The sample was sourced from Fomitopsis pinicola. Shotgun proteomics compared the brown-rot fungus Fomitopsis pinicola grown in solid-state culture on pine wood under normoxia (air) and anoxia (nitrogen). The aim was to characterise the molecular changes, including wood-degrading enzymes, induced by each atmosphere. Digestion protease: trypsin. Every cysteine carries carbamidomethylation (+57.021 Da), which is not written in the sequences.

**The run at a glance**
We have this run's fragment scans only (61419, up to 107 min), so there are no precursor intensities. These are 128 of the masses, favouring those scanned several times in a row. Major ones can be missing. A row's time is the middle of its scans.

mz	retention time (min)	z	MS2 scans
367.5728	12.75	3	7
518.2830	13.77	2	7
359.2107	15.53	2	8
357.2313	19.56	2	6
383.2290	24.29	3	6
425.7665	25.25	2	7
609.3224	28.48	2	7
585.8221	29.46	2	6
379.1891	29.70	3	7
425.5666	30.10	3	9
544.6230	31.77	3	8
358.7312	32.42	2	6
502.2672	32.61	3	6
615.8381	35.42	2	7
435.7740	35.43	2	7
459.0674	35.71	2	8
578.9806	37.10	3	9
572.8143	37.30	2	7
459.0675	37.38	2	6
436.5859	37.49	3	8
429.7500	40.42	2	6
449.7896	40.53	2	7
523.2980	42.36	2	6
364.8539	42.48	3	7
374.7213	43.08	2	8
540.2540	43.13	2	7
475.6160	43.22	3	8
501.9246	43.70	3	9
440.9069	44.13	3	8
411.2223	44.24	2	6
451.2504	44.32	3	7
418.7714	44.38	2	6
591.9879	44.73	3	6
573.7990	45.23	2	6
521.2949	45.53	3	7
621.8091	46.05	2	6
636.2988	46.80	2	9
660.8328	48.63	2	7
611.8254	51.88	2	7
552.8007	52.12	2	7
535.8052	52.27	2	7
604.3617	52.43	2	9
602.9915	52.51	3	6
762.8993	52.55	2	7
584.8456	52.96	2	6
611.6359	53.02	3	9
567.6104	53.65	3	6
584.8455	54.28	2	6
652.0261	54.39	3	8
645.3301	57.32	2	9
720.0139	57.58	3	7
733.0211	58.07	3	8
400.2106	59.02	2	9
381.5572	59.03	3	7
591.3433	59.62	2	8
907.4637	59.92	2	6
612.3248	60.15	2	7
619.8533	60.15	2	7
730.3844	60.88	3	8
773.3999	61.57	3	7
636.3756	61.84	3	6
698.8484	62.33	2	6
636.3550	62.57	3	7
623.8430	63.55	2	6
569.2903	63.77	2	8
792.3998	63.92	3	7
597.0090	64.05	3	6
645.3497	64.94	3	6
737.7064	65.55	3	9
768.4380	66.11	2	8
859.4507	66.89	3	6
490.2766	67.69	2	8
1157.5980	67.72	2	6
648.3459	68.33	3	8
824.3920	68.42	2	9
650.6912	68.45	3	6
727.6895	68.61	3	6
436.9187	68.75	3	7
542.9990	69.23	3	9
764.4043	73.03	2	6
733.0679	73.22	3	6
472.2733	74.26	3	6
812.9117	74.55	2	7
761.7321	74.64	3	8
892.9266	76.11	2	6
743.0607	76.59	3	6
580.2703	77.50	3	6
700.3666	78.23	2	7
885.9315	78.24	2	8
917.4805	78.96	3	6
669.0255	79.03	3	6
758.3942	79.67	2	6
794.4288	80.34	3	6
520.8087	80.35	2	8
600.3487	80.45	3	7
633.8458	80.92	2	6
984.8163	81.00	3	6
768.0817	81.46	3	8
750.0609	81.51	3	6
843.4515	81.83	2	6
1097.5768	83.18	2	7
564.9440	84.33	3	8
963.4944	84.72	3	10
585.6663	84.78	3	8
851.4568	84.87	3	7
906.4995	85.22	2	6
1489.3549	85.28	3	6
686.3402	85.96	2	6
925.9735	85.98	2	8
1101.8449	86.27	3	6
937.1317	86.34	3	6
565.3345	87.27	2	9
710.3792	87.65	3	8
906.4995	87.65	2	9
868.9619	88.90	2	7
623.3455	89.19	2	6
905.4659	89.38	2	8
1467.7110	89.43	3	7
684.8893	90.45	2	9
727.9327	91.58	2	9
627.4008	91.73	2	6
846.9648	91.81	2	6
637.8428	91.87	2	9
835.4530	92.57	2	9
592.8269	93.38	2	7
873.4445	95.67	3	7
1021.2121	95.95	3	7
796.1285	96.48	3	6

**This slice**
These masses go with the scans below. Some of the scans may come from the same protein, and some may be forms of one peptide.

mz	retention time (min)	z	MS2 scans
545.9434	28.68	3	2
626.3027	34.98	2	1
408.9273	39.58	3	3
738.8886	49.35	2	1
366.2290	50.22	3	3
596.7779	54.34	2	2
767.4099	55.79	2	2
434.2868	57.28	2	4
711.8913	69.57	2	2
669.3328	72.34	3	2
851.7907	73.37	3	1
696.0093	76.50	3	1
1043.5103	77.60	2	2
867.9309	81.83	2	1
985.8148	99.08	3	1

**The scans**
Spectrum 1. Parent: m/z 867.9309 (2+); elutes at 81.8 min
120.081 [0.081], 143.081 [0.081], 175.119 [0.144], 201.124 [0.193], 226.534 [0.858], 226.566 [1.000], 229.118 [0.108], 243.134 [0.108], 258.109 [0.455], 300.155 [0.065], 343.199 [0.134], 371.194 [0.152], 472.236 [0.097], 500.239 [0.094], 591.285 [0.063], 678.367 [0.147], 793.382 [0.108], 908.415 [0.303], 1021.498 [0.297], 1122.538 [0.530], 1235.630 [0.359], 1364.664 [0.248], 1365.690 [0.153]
Peak assignments: y9 1122.54 | b3 258.11 | y10 1235.63 | y7 908.42 | y8 1021.50 | y11 1364.66 | DI-CO internal 201.12 | b4 371.19 | y5 678.37 | y1 175.12 | a4 343.20 | IE internal 243.13 | DI internal 229.12 | y6 793.38 | b5 500.24 | b2 143.08 | imm F 120.08 | ADI internal 300.16
Best hit: AADIELTIDDFQEVR (confidence 0.99)
Protein: dihydroxy-acid dehydratase (FOMPIDRAFT_1021759, S8EMA7, Fomitopsis schrenkii)

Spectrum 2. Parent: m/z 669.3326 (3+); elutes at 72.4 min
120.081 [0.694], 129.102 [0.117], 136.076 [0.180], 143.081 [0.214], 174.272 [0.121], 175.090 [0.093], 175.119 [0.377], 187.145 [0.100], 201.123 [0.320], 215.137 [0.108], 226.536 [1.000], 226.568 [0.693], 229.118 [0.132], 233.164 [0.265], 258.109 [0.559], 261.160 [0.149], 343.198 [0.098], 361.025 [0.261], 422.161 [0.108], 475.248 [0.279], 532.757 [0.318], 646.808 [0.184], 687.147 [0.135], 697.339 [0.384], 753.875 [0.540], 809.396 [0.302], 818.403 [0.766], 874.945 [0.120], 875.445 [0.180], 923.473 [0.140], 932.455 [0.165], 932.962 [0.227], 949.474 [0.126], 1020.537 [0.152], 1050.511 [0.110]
Compared with scan 1, the neutral mass is about 271.13 Da heavier. Shared peaks include scan 1's b2, b3 and y1. Shifted by that mass: scan 1's y5 to 949.47 (y7 here).
Peak assignments: y13++ 818.40 | imm F 120.08 | b3 258.11 | y12++ 753.88 | y11++ 697.34 | y1 175.12 | DI-CO internal 201.12 | y8++ 532.76 | y13-H2O++ 809.40 | y7++ 475.25 | y15++ isotope 932.96 | b2 143.08 | y10++ 646.81 | y14++ isotope 875.45 | y15++ 932.46 | DI internal 229.12 | y7 949.47 | y14++ 874.95 | LT internal 215.14 | LT-CO internal 187.15
Best hit: AADIELTIDDFQEVRDR (confidence 0.99)
Protein: dihydroxy-acid dehydratase (FOMPIDRAFT_1021759, S8EMA7, Fomitopsis schrenkii)

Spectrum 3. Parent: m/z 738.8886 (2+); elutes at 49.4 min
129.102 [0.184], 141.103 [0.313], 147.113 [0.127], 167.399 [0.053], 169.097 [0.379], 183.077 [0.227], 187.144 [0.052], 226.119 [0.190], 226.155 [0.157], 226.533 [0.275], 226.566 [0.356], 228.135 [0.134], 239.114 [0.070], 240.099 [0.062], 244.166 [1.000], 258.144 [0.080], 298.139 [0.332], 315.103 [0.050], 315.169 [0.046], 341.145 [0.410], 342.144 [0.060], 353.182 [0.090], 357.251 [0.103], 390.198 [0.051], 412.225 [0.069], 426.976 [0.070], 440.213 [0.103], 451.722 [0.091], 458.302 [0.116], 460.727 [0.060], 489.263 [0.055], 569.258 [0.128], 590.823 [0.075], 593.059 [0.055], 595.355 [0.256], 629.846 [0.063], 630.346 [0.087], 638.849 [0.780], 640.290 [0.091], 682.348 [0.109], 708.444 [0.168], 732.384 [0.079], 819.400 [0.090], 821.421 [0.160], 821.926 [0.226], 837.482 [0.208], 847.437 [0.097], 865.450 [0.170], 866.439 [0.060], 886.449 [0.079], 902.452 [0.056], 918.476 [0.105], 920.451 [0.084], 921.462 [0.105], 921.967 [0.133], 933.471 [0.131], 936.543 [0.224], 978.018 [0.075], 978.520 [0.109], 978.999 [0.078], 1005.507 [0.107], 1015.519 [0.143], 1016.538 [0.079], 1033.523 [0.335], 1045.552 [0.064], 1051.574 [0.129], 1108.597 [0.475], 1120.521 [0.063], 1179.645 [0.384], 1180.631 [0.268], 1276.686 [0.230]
Peak assignments: y2 244.17 | y12++ 638.85 | y10 1108.60 | PAGD internal 341.15 | y11 1179.65 | AP internal 169.10 | b3 298.14 | AP-CO internal 141.10 | y5 595.36 | y12 1276.69 | b2-H2O 183.08 | y8 936.54 | y7 837.48 | PAG internal 226.12 | y1-H2O 129.10 | y6 708.44 | y2-H2O 226.16 | y9 1051.57 | PAGDVE internal 569.26 | y1 147.11 | y4 458.30 | PAGDV internal 440.21 | y3 357.25 | b7 640.29 | y12-NH3++ 630.35 | HT internal 239.11 | b11 1120.52 | y12-H2O++ 629.85
Best hit: [Acetyl]-SAPAGDVEIHTLPK (confidence 0.99)
Protein: dihydroxy-acid dehydratase (FOMPIDRAFT_1021759, S8EMA7, Fomitopsis schrenkii)

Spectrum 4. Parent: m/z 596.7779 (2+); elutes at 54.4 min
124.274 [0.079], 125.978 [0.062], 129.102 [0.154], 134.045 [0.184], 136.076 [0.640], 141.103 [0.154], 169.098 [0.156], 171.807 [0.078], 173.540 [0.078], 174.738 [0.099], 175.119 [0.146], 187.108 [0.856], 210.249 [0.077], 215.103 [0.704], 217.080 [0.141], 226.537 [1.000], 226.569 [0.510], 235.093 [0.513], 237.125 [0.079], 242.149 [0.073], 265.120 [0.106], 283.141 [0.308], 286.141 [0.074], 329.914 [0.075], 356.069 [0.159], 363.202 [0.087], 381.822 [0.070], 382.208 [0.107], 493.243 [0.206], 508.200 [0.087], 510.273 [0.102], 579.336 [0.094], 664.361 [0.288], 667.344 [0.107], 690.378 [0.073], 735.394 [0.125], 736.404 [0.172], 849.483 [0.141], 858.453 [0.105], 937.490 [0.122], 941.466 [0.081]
Peak assignments: a2 187.11 | b2 215.10 | imm Y 136.08 | y2 235.09 | PAN internal 283.14 | y1 134.05 | y2-H2O 217.08 | PANV internal 382.21 | b7 667.34 | y5-H2O 508.20 | b3 286.14
Best hit: DVAPANVGAYTD (confidence 0.90)
Protein: dihydroxy-acid dehydratase (FOMPIDRAFT_1021759, S8EMA7, Fomitopsis schrenkii)

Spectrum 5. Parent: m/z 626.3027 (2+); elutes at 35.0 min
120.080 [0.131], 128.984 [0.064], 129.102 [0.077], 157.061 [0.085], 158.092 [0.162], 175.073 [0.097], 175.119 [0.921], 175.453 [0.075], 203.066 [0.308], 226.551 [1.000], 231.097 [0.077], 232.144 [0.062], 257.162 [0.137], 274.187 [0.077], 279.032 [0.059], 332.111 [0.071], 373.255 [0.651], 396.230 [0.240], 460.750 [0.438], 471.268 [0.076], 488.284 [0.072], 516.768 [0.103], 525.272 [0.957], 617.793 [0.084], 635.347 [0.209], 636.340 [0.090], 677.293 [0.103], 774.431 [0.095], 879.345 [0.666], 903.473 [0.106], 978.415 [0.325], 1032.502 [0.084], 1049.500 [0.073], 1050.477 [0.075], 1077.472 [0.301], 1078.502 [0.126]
Peak assignments: y8++ 525.27 | y1 175.12 | b7 879.35 | y3 373.26 | y7++ 460.75 | b8 978.42 | b2 203.07 | y6++ 396.23 | y5 635.35 | y1-NH3 158.09 | y2-NH3 257.16 | imm F 120.08 | y7-NH3 903.47 | a2 175.07 | y6-NH3 774.43 | y8-NH3 1032.50 | precursor-NH3++ 617.79 | y2 274.19 | y4 488.28 | b3 332.11
Best hit: SDEERFDVVR (confidence 0.99)
Protein: dihydroxy-acid dehydratase (FOMPIDRAFT_1021759, S8EMA7, Fomitopsis schrenkii)

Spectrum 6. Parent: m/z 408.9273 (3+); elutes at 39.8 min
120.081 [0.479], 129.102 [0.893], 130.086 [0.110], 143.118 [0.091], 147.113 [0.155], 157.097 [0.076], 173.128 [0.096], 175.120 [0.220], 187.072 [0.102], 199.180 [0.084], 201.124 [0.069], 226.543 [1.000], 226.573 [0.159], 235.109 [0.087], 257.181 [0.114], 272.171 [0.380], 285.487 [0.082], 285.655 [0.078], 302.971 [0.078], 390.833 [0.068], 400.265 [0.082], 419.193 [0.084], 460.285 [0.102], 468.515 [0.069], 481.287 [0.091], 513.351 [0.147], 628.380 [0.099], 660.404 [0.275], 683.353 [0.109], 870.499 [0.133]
Peak assignments: y2 272.17 | y1 175.12 | y4 513.35 | y7 870.50 | y4++ 257.18 | y5 628.38 | y3 400.27
Best hit: KLLELDLKPR (confidence 0.99)
Protein: dihydroxy-acid dehydratase (FOMPIDRAFT_1021759, S8EMA7, Fomitopsis schrenkii)

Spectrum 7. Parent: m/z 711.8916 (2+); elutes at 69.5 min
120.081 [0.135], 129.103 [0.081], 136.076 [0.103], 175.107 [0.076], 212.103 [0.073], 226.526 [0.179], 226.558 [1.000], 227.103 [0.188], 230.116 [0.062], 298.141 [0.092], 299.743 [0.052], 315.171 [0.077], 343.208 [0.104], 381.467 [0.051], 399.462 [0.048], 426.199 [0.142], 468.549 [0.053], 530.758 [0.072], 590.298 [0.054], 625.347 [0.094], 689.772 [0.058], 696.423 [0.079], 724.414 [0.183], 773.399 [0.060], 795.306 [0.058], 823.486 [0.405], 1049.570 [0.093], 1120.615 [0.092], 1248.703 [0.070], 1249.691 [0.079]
Peak assignments: b8 823.49 | b7 724.41 | PEAQ internal 426.20 | imm F 120.08 | b6 625.35 | b10 1049.57 | b11 1120.62 | PEA internal 298.14 | a7 696.42 | y2 175.11
Best hit: GFIIGHVVPEAQVG (confidence 0.90)
Protein: dihydroxy-acid dehydratase (FOMPIDRAFT_1021759, S8EMA7, Fomitopsis schrenkii)

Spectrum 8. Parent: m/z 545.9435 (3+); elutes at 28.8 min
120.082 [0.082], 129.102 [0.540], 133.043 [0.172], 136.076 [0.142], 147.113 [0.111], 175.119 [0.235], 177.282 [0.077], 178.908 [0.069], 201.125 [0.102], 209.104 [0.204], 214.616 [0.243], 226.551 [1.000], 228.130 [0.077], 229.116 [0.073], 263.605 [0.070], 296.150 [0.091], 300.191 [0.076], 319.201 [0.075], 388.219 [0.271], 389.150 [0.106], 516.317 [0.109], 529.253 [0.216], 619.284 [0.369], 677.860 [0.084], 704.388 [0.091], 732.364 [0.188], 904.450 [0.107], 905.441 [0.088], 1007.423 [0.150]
Peak assignments: y1-H2O 129.10 | b5 619.28 | y4 388.22 | b6 732.36 | imm C(cam) 133.04 | b8 1007.42 | imm Y 136.08 | y1 147.11 | y5 516.32 | y8 904.45 | LCD internal 389.15
Best hit: DRSPYLCDLKPSGK (confidence 0.90)
Protein: dihydroxy-acid dehydratase (FOMPIDRAFT_1021759, S8EMA7, Fomitopsis schrenkii)

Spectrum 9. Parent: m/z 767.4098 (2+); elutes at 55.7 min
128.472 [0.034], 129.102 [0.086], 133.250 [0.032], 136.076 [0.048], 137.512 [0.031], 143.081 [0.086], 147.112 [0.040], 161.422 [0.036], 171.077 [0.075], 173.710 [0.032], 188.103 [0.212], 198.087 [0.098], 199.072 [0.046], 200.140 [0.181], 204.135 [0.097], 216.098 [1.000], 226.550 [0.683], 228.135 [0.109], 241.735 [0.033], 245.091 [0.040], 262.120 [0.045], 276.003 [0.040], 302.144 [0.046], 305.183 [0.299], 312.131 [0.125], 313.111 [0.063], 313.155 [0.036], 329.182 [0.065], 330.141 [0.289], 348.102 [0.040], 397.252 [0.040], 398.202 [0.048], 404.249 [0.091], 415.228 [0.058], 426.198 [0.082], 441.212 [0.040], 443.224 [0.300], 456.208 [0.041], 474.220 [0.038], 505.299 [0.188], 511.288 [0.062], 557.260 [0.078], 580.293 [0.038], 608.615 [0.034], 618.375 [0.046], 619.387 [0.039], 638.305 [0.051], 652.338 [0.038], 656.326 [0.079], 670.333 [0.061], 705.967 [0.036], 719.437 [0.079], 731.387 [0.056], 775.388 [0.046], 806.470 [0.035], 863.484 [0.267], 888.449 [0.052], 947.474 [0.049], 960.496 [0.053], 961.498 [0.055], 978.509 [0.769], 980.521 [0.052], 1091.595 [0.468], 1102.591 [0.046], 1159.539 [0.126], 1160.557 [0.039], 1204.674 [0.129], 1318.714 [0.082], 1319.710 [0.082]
Peak assignments: b2 216.10 | y10 978.51 | y11 1091.60 | b4 443.22 | y3 305.18 | b3 330.14 | y9 863.48 | a2 188.10 | y5 505.30 | NL-CO internal 200.14 | y12 1204.67 | b3-H2O 312.13 | NL internal 228.14 | b2-H2O 198.09 | y2 204.14 | y4 404.25 | y1-H2O 129.10 | b4-NH3 426.20 | y13 isotope 1319.71 | y13 1318.71 | y7 719.44 | TNL internal 329.18 | b3-NH3 313.11 | a4 415.23 | y10-NH3 961.50 | y10-H2O 960.50 | y6 618.38 | a3 302.14 | b2-NH3 199.07 | y1 147.11 | y8 806.47
Best hit: NTNLIDGSTLTVTGK (confidence 0.99)
Protein: dihydroxy-acid dehydratase (FOMPIDRAFT_1021759, S8EMA7, Fomitopsis schrenkii)

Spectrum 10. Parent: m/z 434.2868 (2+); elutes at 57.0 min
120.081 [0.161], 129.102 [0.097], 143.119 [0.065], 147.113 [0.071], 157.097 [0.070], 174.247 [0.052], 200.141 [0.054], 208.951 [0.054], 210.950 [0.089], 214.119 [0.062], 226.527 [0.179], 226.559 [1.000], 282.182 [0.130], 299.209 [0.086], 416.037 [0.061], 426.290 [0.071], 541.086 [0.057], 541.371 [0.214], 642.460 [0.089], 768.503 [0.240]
Peak assignments: y8 768.50 | y5 541.37 | IPA internal 282.18 | a2 129.10 | y1 147.11 | b2 157.10 | b3 214.12
Best hit: VGGIPALLK (confidence 0.99)
Protein: dihydroxy-acid dehydratase (FOMPIDRAFT_1021759, S8EMA7, Fomitopsis schrenkii)

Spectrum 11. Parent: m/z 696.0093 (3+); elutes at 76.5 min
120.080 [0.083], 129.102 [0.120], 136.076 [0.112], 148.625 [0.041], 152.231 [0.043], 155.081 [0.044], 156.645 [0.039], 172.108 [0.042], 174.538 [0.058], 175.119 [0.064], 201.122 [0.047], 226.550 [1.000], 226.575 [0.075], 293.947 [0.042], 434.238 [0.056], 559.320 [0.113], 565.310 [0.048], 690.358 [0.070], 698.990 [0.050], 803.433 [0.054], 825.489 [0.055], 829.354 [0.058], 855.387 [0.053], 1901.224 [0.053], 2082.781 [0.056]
Peak assignments: y1-H2O 129.10 | y7 559.32 | y8 690.36 | y9 803.43 | y13++ 565.31
Best hit: GAPGMPEM[Oxidation]LGPTGALMGAGLGGK (confidence 0.30) / GAPGM[Oxidation]PEMLGPTGALMGAGLGGK (confidence 0.25) / anything else (confidence 0.45)
Protein: dihydroxy-acid dehydratase (FOMPIDRAFT_1021759, S8EMA7, Fomitopsis schrenkii), if the peptide is right

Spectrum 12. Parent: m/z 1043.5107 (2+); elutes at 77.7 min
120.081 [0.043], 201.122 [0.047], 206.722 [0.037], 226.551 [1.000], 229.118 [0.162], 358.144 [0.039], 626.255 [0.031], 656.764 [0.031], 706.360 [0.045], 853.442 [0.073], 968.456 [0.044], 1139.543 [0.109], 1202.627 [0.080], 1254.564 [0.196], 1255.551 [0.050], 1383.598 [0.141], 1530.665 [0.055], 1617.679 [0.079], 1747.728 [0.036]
Peak assignments: b12 1139.54 | y14 1202.63 | y8 706.36
Best hit: GAPGMPEMLGPTGALM[Oxidation]GAGLGGK (confidence 0.60) / anything else (confidence 0.40)
Protein: dihydroxy-acid dehydratase (FOMPIDRAFT_1021759, S8EMA7, Fomitopsis schrenkii), if the peptide is right

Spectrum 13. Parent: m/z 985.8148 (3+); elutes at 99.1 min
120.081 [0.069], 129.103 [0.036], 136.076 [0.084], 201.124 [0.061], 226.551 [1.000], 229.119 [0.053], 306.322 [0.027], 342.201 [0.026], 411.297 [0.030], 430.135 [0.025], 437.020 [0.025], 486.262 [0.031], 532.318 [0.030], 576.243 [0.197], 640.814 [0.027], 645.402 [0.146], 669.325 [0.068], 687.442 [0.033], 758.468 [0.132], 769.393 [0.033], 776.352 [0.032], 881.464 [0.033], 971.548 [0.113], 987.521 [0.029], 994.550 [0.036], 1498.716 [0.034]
Peak assignments: y5 576.24 | imm Y 136.08 | a2 201.12 | b2 229.12 | y1-H2O 129.10 | y7 776.35 | b3 342.20
Best hit: DLIADSIEAVTLAQYYDANISIPGCDK (confidence 0.60) / anything else (confidence 0.40)
Protein: dihydroxy-acid dehydratase (FOMPIDRAFT_1021759, S8EMA7, Fomitopsis schrenkii), if the peptide is right

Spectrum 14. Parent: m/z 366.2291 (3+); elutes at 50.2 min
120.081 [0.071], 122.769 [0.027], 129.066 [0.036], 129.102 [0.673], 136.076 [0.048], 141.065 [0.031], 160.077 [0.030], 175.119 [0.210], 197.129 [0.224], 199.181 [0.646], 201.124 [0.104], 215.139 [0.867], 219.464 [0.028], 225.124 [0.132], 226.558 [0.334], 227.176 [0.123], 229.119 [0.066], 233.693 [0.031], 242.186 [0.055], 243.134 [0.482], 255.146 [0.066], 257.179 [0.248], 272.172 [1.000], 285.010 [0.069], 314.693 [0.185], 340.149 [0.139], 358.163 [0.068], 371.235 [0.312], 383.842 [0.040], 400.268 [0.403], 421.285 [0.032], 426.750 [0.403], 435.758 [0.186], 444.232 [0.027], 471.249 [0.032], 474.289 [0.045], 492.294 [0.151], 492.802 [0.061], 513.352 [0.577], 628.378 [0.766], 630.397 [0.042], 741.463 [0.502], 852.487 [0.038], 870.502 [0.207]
Relative to scan 6, the neutral mass is about 128.09 Da lighter. Recurring here: scan 6's y1, y2, y3, y4, y4++, y5 and y7.
Peak assignments: y2 272.17 | LE-CO internal 215.14 | y5 628.38 | a2 199.18 | y4 513.35 | y6 741.46 | LE internal 243.13 | y3 400.27 | y7-H2O++ 426.75 | y6++ 371.24 | y4++ 257.18 | y1 175.12 | y7 870.50 | y7++ 435.76 | y5++ 314.69 | y8++ 492.29 | ELD-H2O internal 340.15 | LE-H2O internal 225.12 | b2 227.18 | LD-CO internal 201.12 | ELD internal 358.16 | y2-NH3 255.15 | LD internal 229.12 | LK internal 242.19 | y7-H2O 852.49 | LELD internal 471.25
Best hit: LLELDLKPR (confidence 0.99)
Protein: dihydroxy-acid dehydratase (FOMPIDRAFT_1021759, S8EMA7, Fomitopsis schrenkii)

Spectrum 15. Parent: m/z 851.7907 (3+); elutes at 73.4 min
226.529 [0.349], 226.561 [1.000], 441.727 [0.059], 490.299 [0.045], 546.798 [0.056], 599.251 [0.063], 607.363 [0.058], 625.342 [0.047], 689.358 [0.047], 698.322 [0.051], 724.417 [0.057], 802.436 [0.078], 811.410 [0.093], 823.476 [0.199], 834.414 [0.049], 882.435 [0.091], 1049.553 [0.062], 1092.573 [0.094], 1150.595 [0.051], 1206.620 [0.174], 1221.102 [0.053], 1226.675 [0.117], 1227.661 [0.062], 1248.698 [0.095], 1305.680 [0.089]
Relative to scan 7, the neutral mass is about 1130.58 Da heavier. Shared peaks include scan 7's b6, b7 and b8. Shifted by that mass: scan 7's y2 to 1305.68 (y13 here).
Peak assignments: b8 823.48 | y12 1206.62 | b12 1248.70 | y10 1092.57 | y7 811.41 | y8 882.44 | y13 1305.68 | y5 599.25 | y8++ 441.73 | b7 724.42 | y10++ 546.80 | y6 698.32 | b6 625.34
Best hit: GFIIGHVVPEAQVGGPIALVHDGDR (confidence 0.90)
Protein: dihydroxy-acid dehydratase (FOMPIDRAFT_1021759, S8EMA7, Fomitopsis schrenkii)

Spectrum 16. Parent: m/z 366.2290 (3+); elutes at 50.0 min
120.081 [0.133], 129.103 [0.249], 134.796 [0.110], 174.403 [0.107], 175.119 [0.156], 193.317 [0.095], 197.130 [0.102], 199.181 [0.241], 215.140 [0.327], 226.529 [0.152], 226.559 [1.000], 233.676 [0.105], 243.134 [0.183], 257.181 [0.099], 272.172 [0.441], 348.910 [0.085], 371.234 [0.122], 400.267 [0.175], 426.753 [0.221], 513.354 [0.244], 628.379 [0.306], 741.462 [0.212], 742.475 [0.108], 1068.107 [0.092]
The same precursor as scan 14 and at about the same time. Shared peaks include scan 14's y1, y2, y3, y4, y4++, y5, y6 and y6++.
Peak assignments: y2 272.17 | LE-CO internal 215.14 | y5 628.38 | y4 513.35 | a2 199.18 | y7-H2O++ 426.75 | y6 741.46 | LE internal 243.13 | y3 400.27 | y1 175.12 | y6++ 371.23 | y4++ 257.18
Best hit: LLELDLKPR (confidence 0.98)
Protein: dihydroxy-acid dehydratase (FOMPIDRAFT_1021759, S8EMA7, Fomitopsis schrenkii)

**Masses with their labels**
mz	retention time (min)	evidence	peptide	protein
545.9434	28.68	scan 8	DRSPYLCDLKPSGK	dihydroxy-acid dehydratase (S8EMA7)
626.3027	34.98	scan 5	SDEERFDVVR	dihydroxy-acid dehydratase (S8EMA7)
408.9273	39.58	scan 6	KLLELDLKPR	dihydroxy-acid dehydratase (S8EMA7)
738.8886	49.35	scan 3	[Acetyl]-SAPAGDVEIHTLPK	dihydroxy-acid dehydratase (S8EMA7)
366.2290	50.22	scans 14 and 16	LLELDLKPR	dihydroxy-acid dehydratase (S8EMA7)
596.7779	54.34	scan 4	DVAPANVGAYTD	dihydroxy-acid dehydratase (S8EMA7)
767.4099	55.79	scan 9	NTNLIDGSTLTVTGK	dihydroxy-acid dehydratase (S8EMA7)
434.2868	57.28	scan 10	VGGIPALLK	dihydroxy-acid dehydratase (S8EMA7)
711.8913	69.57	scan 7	GFIIGHVVPEAQVG	dihydroxy-acid dehydratase (S8EMA7)
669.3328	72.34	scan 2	AADIELTIDDFQEVRDR	dihydroxy-acid dehydratase (S8EMA7)
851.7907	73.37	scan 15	GFIIGHVVPEAQVGGPIALVHDGDR	dihydroxy-acid dehydratase (S8EMA7)
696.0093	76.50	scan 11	GAPGMPEM[Oxidation]LGPTGALMGAGLGGK (only a guess)	dihydroxy-acid dehydratase (S8EMA7), if the peptide is right
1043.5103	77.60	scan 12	GAPGMPEMLGPTGALM[Oxidation]GAGLGGK (uncertain)	dihydroxy-acid dehydratase (S8EMA7), if the peptide is right
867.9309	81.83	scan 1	AADIELTIDDFQEVR	dihydroxy-acid dehydratase (S8EMA7)
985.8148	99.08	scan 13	DLIADSIEAVTLAQYYDANISIPGCDK (uncertain)	dihydroxy-acid dehydratase (S8EMA7), if the peptide is right

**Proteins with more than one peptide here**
- Scans 1, 2, 3, 4, 5, 6, 7, 8, 9, 10, 14, 15 and 16: 12 peptides of dihydroxy-acid dehydratase (FOMPIDRAFT_1021759, S8EMA7, Fomitopsis schrenkii). These scans cover residues 2-15, 208-217, 272-281, 315-343, 352-360, 365-379, 510-534 and 583-594 of its 594 residues. Scans 11, 12 and 13 may belong here too.